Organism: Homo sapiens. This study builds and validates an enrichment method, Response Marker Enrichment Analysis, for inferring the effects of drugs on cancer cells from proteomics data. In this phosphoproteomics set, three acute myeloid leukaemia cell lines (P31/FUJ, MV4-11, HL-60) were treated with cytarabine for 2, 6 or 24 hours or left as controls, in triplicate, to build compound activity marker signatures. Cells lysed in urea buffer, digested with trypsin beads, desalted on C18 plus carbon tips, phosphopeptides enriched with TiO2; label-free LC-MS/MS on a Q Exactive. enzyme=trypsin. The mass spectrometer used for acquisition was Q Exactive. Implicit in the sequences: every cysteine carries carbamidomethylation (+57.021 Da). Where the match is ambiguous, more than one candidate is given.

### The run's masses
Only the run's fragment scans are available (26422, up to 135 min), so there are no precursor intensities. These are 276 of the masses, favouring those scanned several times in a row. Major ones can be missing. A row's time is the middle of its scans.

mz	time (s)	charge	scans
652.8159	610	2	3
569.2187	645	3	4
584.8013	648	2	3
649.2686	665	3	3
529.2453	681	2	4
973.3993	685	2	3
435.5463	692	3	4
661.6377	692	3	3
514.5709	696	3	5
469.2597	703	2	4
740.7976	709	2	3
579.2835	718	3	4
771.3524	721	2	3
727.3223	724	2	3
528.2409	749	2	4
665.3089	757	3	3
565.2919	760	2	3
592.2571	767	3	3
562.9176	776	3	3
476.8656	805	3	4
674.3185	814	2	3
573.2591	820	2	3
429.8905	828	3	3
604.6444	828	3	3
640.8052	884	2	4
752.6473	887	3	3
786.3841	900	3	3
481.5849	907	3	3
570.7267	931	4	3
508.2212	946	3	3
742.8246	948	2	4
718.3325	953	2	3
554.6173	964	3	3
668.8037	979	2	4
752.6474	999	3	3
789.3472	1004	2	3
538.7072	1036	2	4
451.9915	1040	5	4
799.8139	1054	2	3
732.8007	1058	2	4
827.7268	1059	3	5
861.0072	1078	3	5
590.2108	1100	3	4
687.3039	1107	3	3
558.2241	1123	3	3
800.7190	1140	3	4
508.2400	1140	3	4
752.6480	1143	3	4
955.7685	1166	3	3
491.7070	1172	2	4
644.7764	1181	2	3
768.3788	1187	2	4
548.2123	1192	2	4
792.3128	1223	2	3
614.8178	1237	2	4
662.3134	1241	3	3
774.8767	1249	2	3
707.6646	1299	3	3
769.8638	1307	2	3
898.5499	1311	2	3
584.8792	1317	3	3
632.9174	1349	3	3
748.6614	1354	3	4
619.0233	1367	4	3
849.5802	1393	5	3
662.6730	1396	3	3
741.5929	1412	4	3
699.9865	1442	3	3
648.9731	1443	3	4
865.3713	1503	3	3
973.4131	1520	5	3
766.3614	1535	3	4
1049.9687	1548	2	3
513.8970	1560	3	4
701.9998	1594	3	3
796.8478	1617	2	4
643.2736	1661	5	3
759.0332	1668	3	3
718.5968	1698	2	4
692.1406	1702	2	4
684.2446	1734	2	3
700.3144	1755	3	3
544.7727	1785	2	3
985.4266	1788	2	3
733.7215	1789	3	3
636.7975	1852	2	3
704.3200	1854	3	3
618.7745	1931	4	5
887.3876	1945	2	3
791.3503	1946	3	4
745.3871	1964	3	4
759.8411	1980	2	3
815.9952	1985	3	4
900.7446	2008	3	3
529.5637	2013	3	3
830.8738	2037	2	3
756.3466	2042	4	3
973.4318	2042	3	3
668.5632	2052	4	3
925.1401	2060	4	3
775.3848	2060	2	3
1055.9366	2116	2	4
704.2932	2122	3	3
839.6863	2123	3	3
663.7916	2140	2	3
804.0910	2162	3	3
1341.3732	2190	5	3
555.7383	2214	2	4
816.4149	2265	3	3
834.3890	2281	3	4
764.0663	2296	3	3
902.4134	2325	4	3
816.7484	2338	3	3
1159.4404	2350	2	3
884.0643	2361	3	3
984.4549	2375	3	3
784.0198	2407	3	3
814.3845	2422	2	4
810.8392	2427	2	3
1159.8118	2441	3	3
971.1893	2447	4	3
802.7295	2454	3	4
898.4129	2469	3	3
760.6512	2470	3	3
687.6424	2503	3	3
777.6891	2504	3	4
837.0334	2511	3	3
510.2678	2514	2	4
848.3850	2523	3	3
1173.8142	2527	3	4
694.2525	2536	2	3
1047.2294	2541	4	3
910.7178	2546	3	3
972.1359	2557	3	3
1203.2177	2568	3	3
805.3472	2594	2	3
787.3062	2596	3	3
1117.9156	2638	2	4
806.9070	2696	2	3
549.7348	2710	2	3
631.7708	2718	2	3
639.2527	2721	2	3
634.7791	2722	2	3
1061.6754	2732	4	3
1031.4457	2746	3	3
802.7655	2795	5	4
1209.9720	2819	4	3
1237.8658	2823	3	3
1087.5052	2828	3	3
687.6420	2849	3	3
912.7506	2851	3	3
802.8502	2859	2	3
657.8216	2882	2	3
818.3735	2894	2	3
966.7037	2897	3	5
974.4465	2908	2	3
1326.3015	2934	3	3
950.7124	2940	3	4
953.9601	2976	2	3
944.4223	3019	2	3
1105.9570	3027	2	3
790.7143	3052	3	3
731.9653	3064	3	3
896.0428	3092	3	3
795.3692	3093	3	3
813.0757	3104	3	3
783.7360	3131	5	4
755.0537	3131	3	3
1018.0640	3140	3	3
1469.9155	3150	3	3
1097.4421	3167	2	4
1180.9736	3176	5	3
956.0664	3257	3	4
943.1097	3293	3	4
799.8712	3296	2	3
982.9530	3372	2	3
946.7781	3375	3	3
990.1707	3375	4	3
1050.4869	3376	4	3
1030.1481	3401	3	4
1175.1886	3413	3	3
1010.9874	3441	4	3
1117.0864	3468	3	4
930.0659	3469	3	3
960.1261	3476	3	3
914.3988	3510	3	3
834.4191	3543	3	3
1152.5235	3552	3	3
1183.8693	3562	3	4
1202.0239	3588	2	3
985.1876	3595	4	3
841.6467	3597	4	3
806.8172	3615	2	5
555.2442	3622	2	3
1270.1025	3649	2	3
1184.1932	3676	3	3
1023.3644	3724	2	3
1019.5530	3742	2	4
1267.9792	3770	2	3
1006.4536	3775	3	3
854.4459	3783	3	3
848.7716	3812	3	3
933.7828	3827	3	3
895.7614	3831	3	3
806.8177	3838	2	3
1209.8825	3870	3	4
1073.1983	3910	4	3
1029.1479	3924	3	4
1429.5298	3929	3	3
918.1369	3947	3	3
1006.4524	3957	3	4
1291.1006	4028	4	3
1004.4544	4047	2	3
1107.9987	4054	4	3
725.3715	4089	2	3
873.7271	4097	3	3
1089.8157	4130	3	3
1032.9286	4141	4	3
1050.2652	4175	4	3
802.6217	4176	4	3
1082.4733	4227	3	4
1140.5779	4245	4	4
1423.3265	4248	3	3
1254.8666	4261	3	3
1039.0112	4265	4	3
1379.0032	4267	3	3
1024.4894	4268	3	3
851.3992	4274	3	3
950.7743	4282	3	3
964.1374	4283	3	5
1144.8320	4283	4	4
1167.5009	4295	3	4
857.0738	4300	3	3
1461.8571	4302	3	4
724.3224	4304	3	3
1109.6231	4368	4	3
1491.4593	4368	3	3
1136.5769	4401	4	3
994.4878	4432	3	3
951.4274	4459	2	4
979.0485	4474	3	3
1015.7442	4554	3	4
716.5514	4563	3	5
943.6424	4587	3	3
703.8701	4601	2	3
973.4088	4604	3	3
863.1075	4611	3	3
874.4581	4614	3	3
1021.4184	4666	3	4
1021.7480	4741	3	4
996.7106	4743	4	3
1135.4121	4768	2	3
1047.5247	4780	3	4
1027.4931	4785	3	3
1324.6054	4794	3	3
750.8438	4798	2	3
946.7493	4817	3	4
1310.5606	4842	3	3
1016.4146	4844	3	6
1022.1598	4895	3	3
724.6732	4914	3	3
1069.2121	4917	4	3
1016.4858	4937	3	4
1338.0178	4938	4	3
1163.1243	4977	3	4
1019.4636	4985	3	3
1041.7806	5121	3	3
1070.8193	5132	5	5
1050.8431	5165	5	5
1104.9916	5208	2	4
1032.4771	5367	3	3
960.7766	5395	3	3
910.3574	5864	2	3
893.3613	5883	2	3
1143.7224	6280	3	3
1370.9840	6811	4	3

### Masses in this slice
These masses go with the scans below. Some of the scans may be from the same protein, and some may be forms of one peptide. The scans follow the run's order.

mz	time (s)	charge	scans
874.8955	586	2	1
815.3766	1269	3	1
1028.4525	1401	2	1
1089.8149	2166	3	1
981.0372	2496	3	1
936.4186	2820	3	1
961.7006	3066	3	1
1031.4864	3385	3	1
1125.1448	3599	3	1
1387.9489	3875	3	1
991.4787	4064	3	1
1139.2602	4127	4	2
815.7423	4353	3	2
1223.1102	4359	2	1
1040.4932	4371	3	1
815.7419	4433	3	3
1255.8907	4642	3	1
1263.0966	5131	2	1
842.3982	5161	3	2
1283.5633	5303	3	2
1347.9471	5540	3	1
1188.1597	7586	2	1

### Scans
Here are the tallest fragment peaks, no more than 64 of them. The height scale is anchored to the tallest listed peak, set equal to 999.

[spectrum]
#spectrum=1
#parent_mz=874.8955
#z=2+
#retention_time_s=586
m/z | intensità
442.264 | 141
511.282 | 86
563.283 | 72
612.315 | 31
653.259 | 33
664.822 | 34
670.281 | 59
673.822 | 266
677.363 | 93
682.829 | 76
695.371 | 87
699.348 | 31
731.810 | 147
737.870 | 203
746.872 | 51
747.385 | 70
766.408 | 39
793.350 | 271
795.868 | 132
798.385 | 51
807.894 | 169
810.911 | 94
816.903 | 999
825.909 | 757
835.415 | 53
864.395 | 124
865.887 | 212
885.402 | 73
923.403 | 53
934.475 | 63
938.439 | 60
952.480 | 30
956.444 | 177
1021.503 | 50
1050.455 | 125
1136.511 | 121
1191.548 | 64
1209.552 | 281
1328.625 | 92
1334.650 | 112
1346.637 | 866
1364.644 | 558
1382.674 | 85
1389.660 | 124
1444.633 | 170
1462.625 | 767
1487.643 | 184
Sequence: SAKPNNSGEAPSS[Phospho]PTPK [0.90] / SAKPNNSGEAPS[Phospho]SPTPK [0.05]
Localization is not certain.
Protein: DNA ligase 3 (LIG3, P49916)
Annotation for the first candidate: [(442.264, "y4"), (511.282, "y5-H3PO4"), (612.315, "b6"), (682.829, "y14-H3PO4++"), (695.371, "y7-H3PO4"), (699.348, "b7"), (731.810, "y14++"), (746.872, "y15-H3PO4++"), (766.408, "y8-H3PO4"), (793.350, "y7"), (795.868, "y15++"), (825.909, "p-H3PO4++"), (864.395, "y8"), (865.887, "p-H2O++"), (885.402, "b9"), (938.439, "b10-H2O"), (952.480, "y10-H3PO4"), (956.444, "b10"), (1050.455, "y10"), (1209.552, "b13-H3PO4"), (1364.644, "y14-H3PO4"), (1444.633, "y14-H2O"), (1462.625, "y14"), (1487.643, "b15-H2O")]

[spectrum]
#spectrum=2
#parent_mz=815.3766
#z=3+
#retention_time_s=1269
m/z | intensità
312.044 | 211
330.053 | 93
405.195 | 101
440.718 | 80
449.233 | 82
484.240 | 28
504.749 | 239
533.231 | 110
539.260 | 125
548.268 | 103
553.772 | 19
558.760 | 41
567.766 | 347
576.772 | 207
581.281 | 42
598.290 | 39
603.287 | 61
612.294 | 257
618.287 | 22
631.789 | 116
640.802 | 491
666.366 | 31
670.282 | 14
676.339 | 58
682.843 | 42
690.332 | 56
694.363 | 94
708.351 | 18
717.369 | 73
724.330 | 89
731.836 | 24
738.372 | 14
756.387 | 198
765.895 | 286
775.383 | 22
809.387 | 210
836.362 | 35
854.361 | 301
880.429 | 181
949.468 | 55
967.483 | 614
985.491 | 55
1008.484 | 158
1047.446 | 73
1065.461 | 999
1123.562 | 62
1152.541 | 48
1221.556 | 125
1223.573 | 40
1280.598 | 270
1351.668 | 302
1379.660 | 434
Sequence: REHASIDAQSGAGVPNPSTSAS[Phospho]PK [0.65] / REHASIDAQSGAGVPNPSTS[Phospho]ASPK [0.20] / REHASIDAQSGAGVPNPST[Phospho]SASPK [0.10]
Localization is not certain.
Protein: NAD-dependent protein deacetylase sirtuin-2 (SIRT2, Q8IXJ6)
Annotation for the first candidate: [(405.195, "b7++"), (440.718, "b8++"), (484.240, "y10-H3PO4++"), (504.749, "b9++"), (533.231, "y10++"), (539.260, "b10-H2O++"), (548.268, "b10++"), (567.766, "b11-H2O++"), (576.772, "b11++"), (581.281, "b5"), (603.287, "b12-H2O++"), (612.294, "b12++"), (631.789, "b13-H2O++"), (640.802, "b13++"), (666.366, "a6"), (670.282, "y6"), (676.339, "b6-H2O"), (690.332, "b14++"), (694.363, "b6"), (756.387, "y8-H3PO4"), (809.387, "b7"), (836.362, "y8-H2O"), (854.361, "y8"), (880.429, "b8"), (967.483, "y10-H3PO4"), (1008.484, "b9"), (1047.446, "y10-H2O"), (1065.461, "y10"), (1123.562, "y12-H3PO4"), (1152.541, "b11"), (1221.556, "y12"), (1223.573, "b12"), (1280.598, "b13"), (1351.668, "a14"), (1379.660, "b14")]

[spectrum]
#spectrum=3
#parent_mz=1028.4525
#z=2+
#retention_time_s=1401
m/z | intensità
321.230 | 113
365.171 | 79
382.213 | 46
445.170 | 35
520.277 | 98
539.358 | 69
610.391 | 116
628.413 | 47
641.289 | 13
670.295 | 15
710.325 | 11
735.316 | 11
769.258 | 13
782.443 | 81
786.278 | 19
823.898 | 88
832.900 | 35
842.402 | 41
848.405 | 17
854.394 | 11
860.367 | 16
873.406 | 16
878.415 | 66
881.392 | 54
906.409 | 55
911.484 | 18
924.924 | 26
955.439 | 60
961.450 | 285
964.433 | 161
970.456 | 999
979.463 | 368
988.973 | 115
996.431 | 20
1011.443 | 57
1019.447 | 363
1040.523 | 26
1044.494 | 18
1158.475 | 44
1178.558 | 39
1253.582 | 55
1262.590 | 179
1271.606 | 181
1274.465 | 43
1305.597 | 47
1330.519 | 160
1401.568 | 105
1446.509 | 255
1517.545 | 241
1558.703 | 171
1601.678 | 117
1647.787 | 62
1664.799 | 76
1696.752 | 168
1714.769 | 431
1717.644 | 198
Sequence: KPLSLAGDEETECQSS[Phospho]PK [0.95] / KPLSLAGDEETECQS[Phospho]SPK [0.05]
Localization is not certain.
Protein: tRNA 2'-phosphotransferase 1 (TRPT1, Q86TN4)
Annotation for the first candidate: [(321.230, "b3-H2O"), (539.358, "b5"), (610.391, "b6"), (769.258, "y6-NH3"), (782.443, "b8"), (786.278, "y6"), (906.409, "b17-H3PO4++"), (911.484, "b9"), (979.463, "p-H3PO4++"), (1019.447, "p-H2O++"), (1040.523, "b10"), (1253.582, "b12-NH3"), (1274.465, "y10"), (1446.509, "y12"), (1517.545, "y13"), (1558.703, "b14"), (1714.769, "b16-H3PO4"), (1717.644, "y15")]

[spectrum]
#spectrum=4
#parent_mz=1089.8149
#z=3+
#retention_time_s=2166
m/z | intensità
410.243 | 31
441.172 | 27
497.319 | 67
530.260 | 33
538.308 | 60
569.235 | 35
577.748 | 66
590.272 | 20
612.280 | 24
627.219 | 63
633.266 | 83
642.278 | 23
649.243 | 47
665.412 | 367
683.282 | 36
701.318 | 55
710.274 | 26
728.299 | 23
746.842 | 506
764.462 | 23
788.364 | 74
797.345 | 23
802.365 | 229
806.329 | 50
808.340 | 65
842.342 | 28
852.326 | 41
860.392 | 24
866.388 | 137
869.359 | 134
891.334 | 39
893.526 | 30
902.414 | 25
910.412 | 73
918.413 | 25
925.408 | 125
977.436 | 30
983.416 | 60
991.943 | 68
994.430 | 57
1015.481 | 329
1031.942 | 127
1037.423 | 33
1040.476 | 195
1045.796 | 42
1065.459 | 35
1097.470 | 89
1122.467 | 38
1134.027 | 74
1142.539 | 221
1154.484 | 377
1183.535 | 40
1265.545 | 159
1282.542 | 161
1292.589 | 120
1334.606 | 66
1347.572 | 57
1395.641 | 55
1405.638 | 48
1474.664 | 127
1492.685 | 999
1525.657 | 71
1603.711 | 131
Sequence: QTNNQNWGS[Phospho]QPIAQQPLQGGDHSGNYGYK [0.99]
Protein: Heterogeneous nuclear ribonucleoprotein Q (SYNCRIP, O60506)
Annotation: [(441.172, "b4-NH3"), (530.260, "y4"), (569.235, "b5-NH3"), (577.748, "y11++"), (633.266, "y12-NH3++"), (683.282, "b6-NH3"), (701.318, "y6"), (746.842, "y14++"), (788.364, "y7"), (802.365, "y15-NH3++"), (866.388, "y16-NH3++"), (869.359, "b7-NH3"), (910.412, "y17++"), (925.408, "y8"), (1015.481, "y19++"), (1097.470, "y10"), (1142.539, "y22-H3PO4++"), (1154.484, "y11"), (1282.542, "y12"), (1292.589, "y24-H3PO4++"), (1395.641, "y13"), (1405.638, "y25++"), (1474.664, "y14-H2O"), (1492.685, "y14"), (1603.711, "y15-NH3")]

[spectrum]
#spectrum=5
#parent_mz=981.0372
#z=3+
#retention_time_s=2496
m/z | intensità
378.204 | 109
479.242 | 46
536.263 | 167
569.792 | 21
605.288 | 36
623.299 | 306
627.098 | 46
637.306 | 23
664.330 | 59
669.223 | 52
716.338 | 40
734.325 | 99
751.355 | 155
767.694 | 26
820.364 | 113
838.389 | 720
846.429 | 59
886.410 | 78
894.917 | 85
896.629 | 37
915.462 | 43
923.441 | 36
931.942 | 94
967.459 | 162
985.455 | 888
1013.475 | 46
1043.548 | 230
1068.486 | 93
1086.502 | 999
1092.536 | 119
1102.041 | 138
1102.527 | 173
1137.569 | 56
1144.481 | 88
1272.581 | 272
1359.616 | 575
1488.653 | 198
Sequence: GNSS[Phospho]DHEGCWNEESWTFSQSGTSGSK [0.45] / GNS[Phospho]SDHEGCWNEESWTFSQSGTSGSK [0.45]
Localization is not certain.
Protein: HMG box transcription factor BBX (BBX, Q8WY36)
Annotation for the first candidate: [(378.204, "y4"), (479.242, "y5"), (536.263, "y6"), (605.288, "y7-H2O"), (623.299, "y7"), (734.325, "y8-NH3"), (751.355, "y8"), (820.364, "y9-H2O"), (838.389, "y9"), (985.455, "y10"), (1068.486, "y11-H2O"), (1086.502, "y11"), (1272.581, "y12"), (1359.616, "y13"), (1488.653, "y14")]

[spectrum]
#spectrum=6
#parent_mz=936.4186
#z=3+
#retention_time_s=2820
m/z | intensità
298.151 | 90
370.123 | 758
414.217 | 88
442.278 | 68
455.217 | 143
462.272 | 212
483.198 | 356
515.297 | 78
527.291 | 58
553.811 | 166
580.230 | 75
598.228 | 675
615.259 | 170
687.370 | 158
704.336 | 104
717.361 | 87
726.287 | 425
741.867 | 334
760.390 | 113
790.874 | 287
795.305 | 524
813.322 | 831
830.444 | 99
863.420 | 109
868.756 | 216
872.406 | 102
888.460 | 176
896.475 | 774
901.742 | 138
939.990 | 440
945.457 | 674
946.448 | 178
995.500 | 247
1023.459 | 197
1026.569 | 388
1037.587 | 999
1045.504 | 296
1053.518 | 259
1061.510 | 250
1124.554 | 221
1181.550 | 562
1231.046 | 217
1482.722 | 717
Sequence: not identified

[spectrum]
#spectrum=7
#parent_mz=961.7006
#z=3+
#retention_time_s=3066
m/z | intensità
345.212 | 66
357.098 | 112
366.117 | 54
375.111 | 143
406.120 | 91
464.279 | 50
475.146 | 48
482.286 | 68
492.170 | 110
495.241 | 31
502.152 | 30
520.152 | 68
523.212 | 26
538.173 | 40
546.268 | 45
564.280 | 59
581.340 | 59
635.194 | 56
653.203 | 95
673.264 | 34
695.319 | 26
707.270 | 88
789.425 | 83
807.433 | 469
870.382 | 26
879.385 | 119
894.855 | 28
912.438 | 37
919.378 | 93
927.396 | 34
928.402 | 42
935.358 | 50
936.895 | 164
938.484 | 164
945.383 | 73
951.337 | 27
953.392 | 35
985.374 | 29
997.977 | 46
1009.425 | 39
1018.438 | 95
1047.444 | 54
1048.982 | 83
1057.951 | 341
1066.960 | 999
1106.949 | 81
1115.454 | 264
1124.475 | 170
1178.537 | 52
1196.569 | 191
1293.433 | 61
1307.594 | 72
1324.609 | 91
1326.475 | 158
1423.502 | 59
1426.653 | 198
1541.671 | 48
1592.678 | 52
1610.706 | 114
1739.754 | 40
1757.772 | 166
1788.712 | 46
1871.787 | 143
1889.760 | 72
Sequence: DGDSYDPYDFSDT[Phospho]EEEMPQ[Deamidated]VHTPK [0.90]
Protein: DNA replication licensing factor MCM3 (MCM3, P25205)
Annotation: [(345.212, "y3"), (357.098, "b4-H2O"), (375.111, "b4"), (538.173, "b5"), (564.280, "internal-PQ[Deamidated]VHT"), (581.340, "y5"), (635.194, "b6-H2O"), (653.203, "b6"), (789.425, "y7-H2O"), (807.433, "y7"), (879.385, "y15-H3PO4++"), (919.378, "y15-H2O++"), (936.895, "y16-H3PO4++"), (938.484, "y8"), (1018.438, "y17-H3PO4++"), (1066.960, "y18-H3PO4++"), (1106.949, "y18-H2O++"), (1124.475, "y19-H3PO4++"), (1178.537, "y10-H2O"), (1196.569, "y10"), (1307.594, "y11-H2O"), (1610.706, "y14-H3PO4"), (1757.772, "y15-H3PO4")]

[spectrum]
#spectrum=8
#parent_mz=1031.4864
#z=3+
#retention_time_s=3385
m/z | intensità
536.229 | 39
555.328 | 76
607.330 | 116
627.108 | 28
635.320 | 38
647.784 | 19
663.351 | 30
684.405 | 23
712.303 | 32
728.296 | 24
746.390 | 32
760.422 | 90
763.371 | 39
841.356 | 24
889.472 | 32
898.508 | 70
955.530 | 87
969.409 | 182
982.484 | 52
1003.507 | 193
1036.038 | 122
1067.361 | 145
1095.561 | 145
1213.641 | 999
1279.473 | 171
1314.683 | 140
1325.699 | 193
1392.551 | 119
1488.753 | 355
Sequence: SAT[Phospho]PVNCEQPDILVSSTPINEGQTVLDK [0.55] / S[Phospho]ATPVNCEQPDILVSSTPINEGQTVLDK [0.35]
Localization is not certain.
Protein: TATA element modulatory factor (TMF1, P82094)
Annotation for the first candidate: [(607.330, "y11++"), (712.303, "b7-H3PO4"), (760.422, "y7"), (841.356, "b8-H3PO4"), (889.472, "y8"), (898.508, "y17-H2O++"), (969.409, "b9-H3PO4"), (1003.507, "y9"), (1213.641, "y11"), (1279.473, "b11"), (1314.683, "y12"), (1392.551, "b12"), (1488.753, "y14")]

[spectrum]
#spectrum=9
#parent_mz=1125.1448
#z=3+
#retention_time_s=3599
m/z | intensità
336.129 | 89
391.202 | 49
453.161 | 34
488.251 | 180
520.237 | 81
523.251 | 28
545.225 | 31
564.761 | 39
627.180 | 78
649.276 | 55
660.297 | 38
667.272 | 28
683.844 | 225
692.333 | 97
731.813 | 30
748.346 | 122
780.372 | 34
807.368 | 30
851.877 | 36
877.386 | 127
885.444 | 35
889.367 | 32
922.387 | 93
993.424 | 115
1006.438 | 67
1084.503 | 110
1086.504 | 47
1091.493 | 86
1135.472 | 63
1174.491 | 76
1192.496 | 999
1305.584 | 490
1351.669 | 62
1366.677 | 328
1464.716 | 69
Sequence: S[Phospho]QLQALHIGLDSSSIGS[Phospho]GPGDAEADDGFPESR [0.15] / S[Phospho]QLQALHIGLDSSS[Phospho]IGSGPGDAEADDGFPESR [0.10] / S[Phospho]QLQALHIGLDSS[Phospho]SIGSGPGDAEADDGFPESR [0.10] / S[Phospho]QLQALHIGLDS[Phospho]SSIGSGPGDAEADDGFPESR [0.05]
Localization is not certain.
Protein: Rho-associated protein kinase 2 (ROCK2, O75116), if the peptide is right
Annotation for the first candidate: [(488.251, "y4"), (692.333, "y6"), (731.813, "y14++"), (807.368, "y7"), (922.387, "y8"), (993.424, "y9")]

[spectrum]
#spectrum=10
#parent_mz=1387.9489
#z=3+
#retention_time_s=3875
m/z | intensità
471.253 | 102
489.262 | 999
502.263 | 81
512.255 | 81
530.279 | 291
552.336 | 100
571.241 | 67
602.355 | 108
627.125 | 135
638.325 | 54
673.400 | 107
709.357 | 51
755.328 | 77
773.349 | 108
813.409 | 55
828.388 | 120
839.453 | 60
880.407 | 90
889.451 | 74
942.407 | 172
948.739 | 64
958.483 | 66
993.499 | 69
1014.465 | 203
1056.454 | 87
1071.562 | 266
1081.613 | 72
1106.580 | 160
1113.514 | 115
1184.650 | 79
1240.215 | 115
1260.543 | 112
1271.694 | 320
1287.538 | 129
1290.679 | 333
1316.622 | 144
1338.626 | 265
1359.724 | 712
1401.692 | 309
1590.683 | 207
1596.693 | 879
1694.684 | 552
Sequence: FHINWEDNTEKLEDAESS[Phospho]NPNLQSLLS[Phospho]TDALPSASK at M+1 [0.25] / FHINWEDNTEKLEDAES[Phospho]SNPNLQSLLS[Phospho]TDALPSASK at M+1 [0.25] / FHINWEDNT[Phospho]EKLEDAESSNPNLQSLLS[Phospho]TDALPSASK at M+1 [0.15] / FHINWEDNTEKLEDAESS[Phospho]NPNLQSLLST[Phospho]DALPSASK at M+1 [0.05]
Localization is not certain.
Protein: Histone chaperone ASF1A (ASF1A, Q9Y294), if the peptide is right
Annotation for the first candidate: [(471.253, "y5-H2O"), (489.262, "y5"), (512.255, "b4"), (602.355, "y6"), (673.400, "y7"), (889.451, "y9"), (942.407, "b7"), (958.483, "y10-H3PO4"), (1056.454, "b8"), (1071.562, "y11-H3PO4"), (1184.650, "y12-H3PO4"), (1271.694, "y13-H3PO4")]

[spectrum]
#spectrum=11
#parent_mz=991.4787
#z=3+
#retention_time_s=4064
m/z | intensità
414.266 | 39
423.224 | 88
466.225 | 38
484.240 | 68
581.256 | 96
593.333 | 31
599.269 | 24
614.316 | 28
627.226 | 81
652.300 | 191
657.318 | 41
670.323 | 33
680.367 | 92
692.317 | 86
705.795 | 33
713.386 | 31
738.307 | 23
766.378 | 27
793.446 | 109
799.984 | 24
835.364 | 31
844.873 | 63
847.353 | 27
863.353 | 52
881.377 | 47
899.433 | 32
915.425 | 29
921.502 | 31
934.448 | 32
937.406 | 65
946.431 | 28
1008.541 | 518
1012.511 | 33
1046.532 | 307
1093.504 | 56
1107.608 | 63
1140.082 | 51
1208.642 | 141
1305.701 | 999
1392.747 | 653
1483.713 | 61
Sequence: NGS[Phospho]TEALDKLDADAVSPTVSQLSAVFEK [0.50] / NGST[Phospho]EALDKLDADAVSPTVSQLSAVFEK [0.40]
Localization is not certain.
Protein: Neurabin-2 (PPP1R9B, Q96SB3)
Annotation for the first candidate: [(423.224, "y3"), (593.333, "y5"), (680.367, "y6"), (692.317, "b14-H3PO4++"), (705.795, "b13++"), (793.446, "y7"), (921.502, "y8"), (1008.541, "y9"), (1107.608, "y10"), (1208.642, "y11"), (1305.701, "y12"), (1392.747, "y13")]

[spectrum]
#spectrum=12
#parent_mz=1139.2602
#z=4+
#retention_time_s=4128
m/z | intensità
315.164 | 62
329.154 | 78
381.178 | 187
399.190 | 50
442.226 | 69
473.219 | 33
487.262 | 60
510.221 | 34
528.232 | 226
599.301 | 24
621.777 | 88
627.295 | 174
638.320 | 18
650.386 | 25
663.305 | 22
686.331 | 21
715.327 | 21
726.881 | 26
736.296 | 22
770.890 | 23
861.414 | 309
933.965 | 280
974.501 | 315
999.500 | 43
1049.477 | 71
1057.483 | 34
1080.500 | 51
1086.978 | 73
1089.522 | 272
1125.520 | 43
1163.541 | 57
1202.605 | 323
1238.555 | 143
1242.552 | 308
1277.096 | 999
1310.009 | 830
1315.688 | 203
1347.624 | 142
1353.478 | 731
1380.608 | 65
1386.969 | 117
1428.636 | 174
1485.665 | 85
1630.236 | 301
Sequence: DPSVEVTQDLIDES[Phospho]EEERFEEMPETSHLIDLPTCELNK [0.80] / DPSVEVT[Phospho]QDLIDESEEERFEEMPETSHLIDLPTCELNK [0.05]
Localization is not certain.
Protein: Serine/threonine-protein phosphatase 4 regulatory subunit 3B (PPP4R3B, Q5MIZ7)
Annotation for the first candidate: [(381.178, "b4-H2O"), (399.190, "b4"), (510.221, "b5-H2O"), (528.232, "b5"), (599.301, "a6"), (627.295, "b6"), (663.305, "y5"), (726.881, "y12++"), (861.414, "y7"), (933.965, "y16++"), (974.501, "y8"), (999.500, "y17++"), (1089.522, "y9"), (1202.605, "y10"), (1315.688, "y11"), (1630.236, "y27-H3PO4++")]

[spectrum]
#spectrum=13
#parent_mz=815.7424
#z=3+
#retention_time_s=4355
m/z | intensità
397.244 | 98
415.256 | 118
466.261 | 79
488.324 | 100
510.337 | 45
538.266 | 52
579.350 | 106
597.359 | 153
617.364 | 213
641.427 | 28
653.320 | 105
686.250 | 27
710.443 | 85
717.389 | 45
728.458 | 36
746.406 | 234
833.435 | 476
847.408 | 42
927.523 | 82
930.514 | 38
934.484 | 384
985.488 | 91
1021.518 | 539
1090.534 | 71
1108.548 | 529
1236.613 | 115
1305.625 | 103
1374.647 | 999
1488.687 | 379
Sequence: SILTSLLLNSS[Phospho]QSSTSEETVLR [0.40] / SILTSLLLNS[Phospho]SQSSTSEETVLR [0.30] / SILTS[Phospho]LLLNSSQSSTSEETVLR [0.20]
Localization is not certain.
Protein: Transcription intermediary factor 1-alpha (TRIM24, O15164)
Annotation for the first candidate: [(397.244, "b4-H2O"), (415.256, "b4"), (488.324, "y4"), (597.359, "b6-H2O"), (617.364, "y5"), (653.320, "y12-H3PO4++"), (710.443, "b7-H2O"), (728.458, "b7"), (746.406, "y6"), (833.435, "y7"), (934.484, "y8"), (1021.518, "y9"), (1090.534, "y10-H2O"), (1108.548, "y10"), (1236.613, "y11"), (1305.625, "y12-H3PO4")]

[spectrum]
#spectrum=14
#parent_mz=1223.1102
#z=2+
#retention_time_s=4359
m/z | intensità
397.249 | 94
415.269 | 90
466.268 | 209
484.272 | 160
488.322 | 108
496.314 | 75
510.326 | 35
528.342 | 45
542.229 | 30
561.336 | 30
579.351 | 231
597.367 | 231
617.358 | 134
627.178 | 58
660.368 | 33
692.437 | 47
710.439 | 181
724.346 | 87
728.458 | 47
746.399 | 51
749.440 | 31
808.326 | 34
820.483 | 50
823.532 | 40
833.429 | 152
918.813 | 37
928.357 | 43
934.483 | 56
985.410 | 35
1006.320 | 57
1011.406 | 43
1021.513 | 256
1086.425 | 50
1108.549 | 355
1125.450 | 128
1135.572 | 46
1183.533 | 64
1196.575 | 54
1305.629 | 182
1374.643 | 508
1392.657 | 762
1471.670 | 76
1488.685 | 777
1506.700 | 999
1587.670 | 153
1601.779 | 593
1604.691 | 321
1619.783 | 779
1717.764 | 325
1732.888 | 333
Sequence: SILTSLLLNSS[Phospho]QSSTSEETVLR [0.85] / SILTSLLLNS[Phospho]SQSSTSEETVLR [0.10]
Localization is not certain.
Protein: Transcription intermediary factor 1-alpha (TRIM24, O15164)
Annotation for the first candidate: [(397.249, "b4-H2O"), (484.272, "b5-H2O"), (488.322, "y4"), (597.367, "b6-H2O"), (617.358, "y5"), (710.439, "b7-H2O"), (728.458, "b7"), (746.399, "y6"), (823.532, "b8-H2O"), (833.429, "y7"), (934.483, "y8"), (1021.513, "y9"), (1108.549, "y10"), (1305.629, "y12-H3PO4"), (1392.657, "y13-H3PO4"), (1506.700, "y14-H3PO4"), (1587.670, "y14-NH3"), (1604.691, "y14"), (1619.783, "y15-H3PO4"), (1717.764, "y15"), (1732.888, "y16-H3PO4")]

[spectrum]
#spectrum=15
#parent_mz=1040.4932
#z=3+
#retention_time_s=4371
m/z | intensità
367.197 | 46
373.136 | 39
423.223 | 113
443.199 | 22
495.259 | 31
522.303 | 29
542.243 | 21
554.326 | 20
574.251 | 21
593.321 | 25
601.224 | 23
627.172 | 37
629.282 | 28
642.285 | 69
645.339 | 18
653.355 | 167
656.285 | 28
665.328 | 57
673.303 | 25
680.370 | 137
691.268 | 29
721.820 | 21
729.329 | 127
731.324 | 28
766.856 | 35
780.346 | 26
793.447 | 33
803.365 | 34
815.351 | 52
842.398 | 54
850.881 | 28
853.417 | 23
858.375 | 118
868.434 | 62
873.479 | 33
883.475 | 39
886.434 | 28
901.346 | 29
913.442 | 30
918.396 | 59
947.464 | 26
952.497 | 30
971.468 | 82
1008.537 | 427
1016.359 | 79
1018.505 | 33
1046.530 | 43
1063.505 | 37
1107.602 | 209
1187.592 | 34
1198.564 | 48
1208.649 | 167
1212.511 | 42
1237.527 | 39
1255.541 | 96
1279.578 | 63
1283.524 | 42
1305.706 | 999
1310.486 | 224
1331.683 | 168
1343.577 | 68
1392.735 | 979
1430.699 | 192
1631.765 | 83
Sequence: FNGS[Phospho]TEALDKLDADAVSPTVSQLSAVFEK [0.40] / FNGST[Phospho]EALDKLDADAVSPTVSQLSAVFEK [0.35] / FNGSTEALDKLDADAVS[Phospho]PTVSQLSAVFEK [0.10]
Localization is not certain.
Protein: Neurabin-2 (PPP1R9B, Q96SB3)
Annotation for the first candidate: [(373.136, "internal-DADA"), (423.223, "y3"), (593.321, "y5"), (653.355, "y12++"), (721.820, "b13++"), (793.447, "y7"), (1008.537, "y9"), (1107.602, "y10"), (1208.649, "y11"), (1305.706, "y12"), (1392.735, "y13")]

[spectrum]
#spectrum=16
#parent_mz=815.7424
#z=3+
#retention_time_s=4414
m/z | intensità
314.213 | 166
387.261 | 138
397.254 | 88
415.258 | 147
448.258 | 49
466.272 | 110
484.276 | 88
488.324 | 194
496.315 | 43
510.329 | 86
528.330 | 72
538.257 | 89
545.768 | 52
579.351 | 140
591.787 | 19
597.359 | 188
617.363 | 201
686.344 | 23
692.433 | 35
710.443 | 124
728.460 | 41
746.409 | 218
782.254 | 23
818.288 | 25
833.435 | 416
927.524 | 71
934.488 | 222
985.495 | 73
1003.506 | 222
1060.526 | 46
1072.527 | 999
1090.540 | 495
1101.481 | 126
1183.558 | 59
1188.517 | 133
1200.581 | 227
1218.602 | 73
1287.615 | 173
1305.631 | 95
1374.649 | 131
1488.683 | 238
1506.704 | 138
Same neutral mass as scan 14, in a different charge state. A modification may sit on another residue here, which would move the fragments between the two sites. The peaks in common include that scan's b7, y4, y5, y6, y7 and y8.
Sequence: SILTSLLLNSSQSS[Phospho]TSEETVLR [0.95]
Protein: Transcription intermediary factor 1-alpha (TRIM24, O15164)
Annotation: [(314.213, "b3"), (387.261, "a4"), (415.258, "b4"), (484.276, "b5-H2O"), (488.324, "y4"), (545.768, "y10-H3PO4++"), (597.359, "b6-H2O"), (617.363, "y5"), (710.443, "b7-H2O"), (728.460, "b7"), (746.409, "y6"), (833.435, "y7"), (934.488, "y8"), (1003.506, "y9-H3PO4"), (1090.540, "y10-H3PO4"), (1101.481, "y9"), (1188.517, "y10"), (1218.602, "y11-H3PO4"), (1305.631, "y12-H3PO4"), (1506.704, "y14-H3PO4")]

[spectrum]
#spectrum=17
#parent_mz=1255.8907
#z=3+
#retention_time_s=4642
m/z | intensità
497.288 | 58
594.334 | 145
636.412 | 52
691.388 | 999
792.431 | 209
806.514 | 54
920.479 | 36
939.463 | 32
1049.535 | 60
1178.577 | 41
Sequence: VVNPLIGLLGEYGGDS[Phospho]DYEEEEEEEQTPPPQPR [0.40] / VVNPLIGLLGEYGGDSDY[Phospho]EEEEEEEQTPPPQPR [0.25] / VVNPLIGLLGEY[Phospho]GGDSDYEEEEEEEQTPPPQPR [0.20]
Localization is not certain.
Protein: RNA-binding protein 6 (RBM6, P78332)
Annotation for the first candidate: [(497.288, "y4"), (594.334, "y5"), (636.412, "b6"), (691.388, "y6"), (792.431, "y7"), (806.514, "b8"), (920.479, "y8"), (1049.535, "y9"), (1178.577, "y10")]

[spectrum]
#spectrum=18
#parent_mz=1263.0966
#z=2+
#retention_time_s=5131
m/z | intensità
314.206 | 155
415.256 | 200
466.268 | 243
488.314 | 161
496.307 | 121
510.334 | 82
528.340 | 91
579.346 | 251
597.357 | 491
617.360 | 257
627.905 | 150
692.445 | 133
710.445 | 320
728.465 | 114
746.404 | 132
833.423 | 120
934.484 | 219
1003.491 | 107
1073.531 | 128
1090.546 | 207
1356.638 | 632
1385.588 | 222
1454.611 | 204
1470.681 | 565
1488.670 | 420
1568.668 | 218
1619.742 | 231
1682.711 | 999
Sequence: SILTSLLLNSS[Phospho]QSS[Phospho]TSEETVLR [0.45] / SILTSLLLNSS[Phospho]QS[Phospho]STSEETVLR [0.15] / SILTSLLLNS[Phospho]SQSS[Phospho]TSEETVLR [0.15] / SILTSLLLNSSQS[Phospho]S[Phospho]TSEETVLR [0.10]
Localization is not certain.
Protein: Transcription intermediary factor 1-alpha (TRIM24, O15164)
Annotation for the first candidate: [(314.206, "b3"), (415.256, "b4"), (488.314, "y4"), (597.357, "b6-H2O"), (617.360, "y5"), (710.445, "b7-H2O"), (728.465, "b7"), (746.404, "y6"), (833.423, "y7"), (934.484, "y8"), (1003.491, "y9-H3PO4"), (1090.546, "y10-H3PO4"), (1385.588, "y12-H3PO4")]

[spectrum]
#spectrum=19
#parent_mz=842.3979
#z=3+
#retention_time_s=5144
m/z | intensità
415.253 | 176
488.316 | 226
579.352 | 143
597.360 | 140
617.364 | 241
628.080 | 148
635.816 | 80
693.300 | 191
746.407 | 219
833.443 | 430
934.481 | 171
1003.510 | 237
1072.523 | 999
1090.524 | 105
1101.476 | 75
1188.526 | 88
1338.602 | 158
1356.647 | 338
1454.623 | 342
Sequence: SILTSLLLNSS[Phospho]QSS[Phospho]TSEETVLR [0.25] / SILTS[Phospho]LLLNSSQSS[Phospho]TSEETVLR [0.20] / SILTSLLLNS[Phospho]SQSS[Phospho]TSEETVLR [0.15] / S[Phospho]ILTSLLLNSSQSS[Phospho]TSEETVLR [0.10]
Localization is not certain.
Protein: Transcription intermediary factor 1-alpha (TRIM24, O15164), if the peptide is right
Annotation for the first candidate: [(415.253, "b4"), (488.316, "y4"), (597.360, "b6-H2O"), (617.364, "y5"), (693.300, "y12-H3PO4++"), (746.407, "y6"), (833.443, "y7"), (934.481, "y8"), (1003.510, "y9-H3PO4"), (1090.524, "y10-H3PO4"), (1101.476, "y9"), (1188.526, "y10")]

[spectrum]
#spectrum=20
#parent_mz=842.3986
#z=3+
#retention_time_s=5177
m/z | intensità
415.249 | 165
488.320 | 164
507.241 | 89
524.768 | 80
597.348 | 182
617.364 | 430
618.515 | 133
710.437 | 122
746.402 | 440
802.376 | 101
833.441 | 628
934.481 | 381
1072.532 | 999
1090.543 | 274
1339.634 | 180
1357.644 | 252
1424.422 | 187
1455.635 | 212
Sequence: SILTS[Phospho]LLLNSSQSS[Phospho]TSEETVLR [0.15] / SILTS[Phospho]LLLNSSQS[Phospho]STSEETVLR [0.15] / SILTSLLLNSS[Phospho]QSS[Phospho]TSEETVLR [0.05] / S[Phospho]ILTSLLLNSSQSS[Phospho]TSEETVLR [0.05]
Localization is not certain.
Protein: Transcription intermediary factor 1-alpha (TRIM24, O15164), if the peptide is right
Annotation for the first candidate: [(415.249, "b4"), (488.320, "y4"), (617.364, "y5"), (710.437, "b7-H3PO4"), (746.402, "y6"), (833.441, "y7"), (934.481, "y8"), (1090.543, "y10-H3PO4")]

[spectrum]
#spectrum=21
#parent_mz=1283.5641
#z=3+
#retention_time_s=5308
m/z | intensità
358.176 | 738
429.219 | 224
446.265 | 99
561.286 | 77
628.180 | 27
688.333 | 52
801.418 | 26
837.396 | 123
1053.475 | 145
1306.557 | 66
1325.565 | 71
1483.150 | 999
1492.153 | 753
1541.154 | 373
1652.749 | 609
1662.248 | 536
Sequence: [Acetyl]-MIAAPEIPTDFNLLQESETHFS[Phospho]SDTDFEDIEGK [0.20] / [Acetyl]-MIAAPEIPTDFNLLQESETHFSS[Phospho]DTDFEDIEGK [0.15] / [Acetyl]-MIAAPEIPTDFNLLQES[Phospho]ETHFSSDTDFEDIEGK [0.15] / [Acetyl]-MIAAPEIPTDFNLLQESET[Phospho]HFSSDTDFEDIEGK [0.10]
Localization is not certain.
Protein: Cohesin subunit SA-2 (STAG2, Q8N3U4), if the peptide is right
Annotation for the first candidate: [(358.176, "b3"), (429.219, "b4"), (446.265, "y4"), (561.286, "y5"), (688.333, "internal-PTDFNL"), (837.396, "y7"), (1053.475, "y9"), (1492.153, "y26-H3PO4++"), (1541.154, "y26++")]

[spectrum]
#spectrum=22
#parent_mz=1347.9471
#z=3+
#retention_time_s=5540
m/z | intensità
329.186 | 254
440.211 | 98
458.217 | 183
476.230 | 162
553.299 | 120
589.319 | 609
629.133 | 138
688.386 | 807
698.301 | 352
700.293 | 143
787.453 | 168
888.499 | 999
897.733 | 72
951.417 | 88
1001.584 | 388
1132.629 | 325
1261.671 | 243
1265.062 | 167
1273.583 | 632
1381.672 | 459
Sequence: LNTLEPLEDQDLPM[Oxidation]NELDES[Phospho]EEEEMITVVLEEAK at M+1 [0.75] / LNT[Phospho]LEPLEDQDLPM[Oxidation]NELDESEEEEMITVVLEEAK at M+1 [0.05] / LNTLEPLEDQDLPM[Oxidation]N[Deamidated]ELDES[Phospho]EEEEMITVVLEEAK [0.05]
Protein: Protein LTV1 homolog (LTV1, Q96GA3)
Annotation for the first candidate: [(329.186, "b3"), (458.217, "y4-H2O"), (476.230, "y4"), (553.299, "b5-H2O"), (589.319, "y5"), (688.386, "y6"), (698.301, "internal-PLEDQD"), (787.453, "y7"), (888.499, "y8"), (1001.584, "y9"), (1132.629, "y10"), (1261.671, "y11"), (1381.672, "b12")]

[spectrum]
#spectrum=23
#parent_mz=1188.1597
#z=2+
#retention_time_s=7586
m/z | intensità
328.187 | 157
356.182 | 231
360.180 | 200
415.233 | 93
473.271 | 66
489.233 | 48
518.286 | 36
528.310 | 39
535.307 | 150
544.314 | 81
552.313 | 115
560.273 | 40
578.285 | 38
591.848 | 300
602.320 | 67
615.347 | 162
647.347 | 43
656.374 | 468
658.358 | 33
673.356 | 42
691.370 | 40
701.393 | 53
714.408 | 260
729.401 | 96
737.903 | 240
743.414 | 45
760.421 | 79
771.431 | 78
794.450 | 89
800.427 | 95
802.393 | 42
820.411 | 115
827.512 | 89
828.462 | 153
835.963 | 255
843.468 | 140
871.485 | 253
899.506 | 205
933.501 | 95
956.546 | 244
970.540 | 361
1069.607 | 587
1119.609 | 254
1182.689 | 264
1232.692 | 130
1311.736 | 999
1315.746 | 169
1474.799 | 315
Sequence: VGAGAPVYLAAVLEYLTAEILEL [0.90]
Protein: Histone H2A type 1-B/E (H2AC4, P04908) (or a close relative)
Annotation: [(544.314, "internal-PVYLA"), (552.313, "b7"), (828.462, "b9"), (899.506, "b10"), (970.540, "b11"), (1069.607, "b12"), (1182.689, "b13"), (1311.736, "b14"), (1474.799, "b15")]

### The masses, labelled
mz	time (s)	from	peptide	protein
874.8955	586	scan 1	SAKPNNSGEAPSS[Phospho]PTPK (site uncertain)	LIG3
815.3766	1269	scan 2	REHASIDAQSGAGVPNPSTSAS[Phospho]PK (site uncertain)	SIRT2
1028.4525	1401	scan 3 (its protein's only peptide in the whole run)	KPLSLAGDEETECQSS[Phospho]PK (site uncertain)	TRPT1 (rests on one peptide)
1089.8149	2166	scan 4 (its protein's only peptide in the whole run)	QTNNQNWGS[Phospho]QPIAQQPLQGGDHSGNYGYK	SYNCRIP (rests on one peptide)
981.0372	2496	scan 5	GNSS[Phospho]DHEGCWNEESWTFSQSGTSGSK (site uncertain)	BBX
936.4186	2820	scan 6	unlabelled	-
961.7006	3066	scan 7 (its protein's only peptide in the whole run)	DGDSYDPYDFSDT[Phospho]EEEMPQ[Deamidated]VHTPK	MCM3 (rests on one peptide)
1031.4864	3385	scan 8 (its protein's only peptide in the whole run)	SAT[Phospho]PVNCEQPDILVSSTPINEGQTVLDK (site uncertain)	TMF1 (rests on one peptide)
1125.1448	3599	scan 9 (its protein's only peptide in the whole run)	S[Phospho]QLQALHIGLDSSSIGS[Phospho]GPGDAEADDGFPESR (only a guess)	ROCK2, if the peptide is right (rests on one peptide)
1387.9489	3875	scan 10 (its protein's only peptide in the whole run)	FHINWEDNTEKLEDAESS[Phospho]NPNLQSLLS[Phospho]TDALPSASK at M+1 (only a guess)	ASF1A, if the peptide is right (rests on one peptide)
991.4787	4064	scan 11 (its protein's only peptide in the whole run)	NGS[Phospho]TEALDKLDADAVSPTVSQLSAVFEK (site uncertain)	PPP1R9B (rests on one peptide)
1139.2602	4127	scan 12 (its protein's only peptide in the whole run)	DPSVEVTQDLIDES[Phospho]EEERFEEMPETSHLIDLPTCELNK (site uncertain)	PPP4R3B (rests on one peptide)
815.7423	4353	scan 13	SILTSLLLNSS[Phospho]QSSTSEETVLR (site uncertain)	TRIM24
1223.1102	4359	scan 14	SILTSLLLNSS[Phospho]QSSTSEETVLR (site uncertain)	TRIM24
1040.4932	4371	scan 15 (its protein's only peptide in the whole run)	FNGS[Phospho]TEALDKLDADAVSPTVSQLSAVFEK (site uncertain)	PPP1R9B (rests on one peptide)
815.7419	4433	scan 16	SILTSLLLNSSQSS[Phospho]TSEETVLR	TRIM24
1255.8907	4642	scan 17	VVNPLIGLLGEYGGDS[Phospho]DYEEEEEEEQTPPPQPR (site uncertain)	RBM6
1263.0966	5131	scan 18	SILTSLLLNSS[Phospho]QSS[Phospho]TSEETVLR (site uncertain)	TRIM24
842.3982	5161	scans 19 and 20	SILTSLLLNSS[Phospho]QSS[Phospho]TSEETVLR (only a guess)	TRIM24, if the peptide is right
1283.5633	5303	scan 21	[Acetyl]-MIAAPEIPTDFNLLQESETHFS[Phospho]SDTDFEDIEGK (only a guess)	STAG2, if the peptide is right
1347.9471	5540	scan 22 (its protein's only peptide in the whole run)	LNTLEPLEDQDLPM[Oxidation]NELDES[Phospho]EEEEMITVVLEEAK at M+1 (modification uncertain)	LTV1 (rests on one peptide)
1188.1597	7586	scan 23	VGAGAPVYLAAVLEYLTAEILEL	H2AC4 (or a close relative)

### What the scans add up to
- Scans 11 and 15: 2 peptides of Neurabin-2 (PPP1R9B, Q96SB3). These scans cover residues 189-217 of its 817 residues.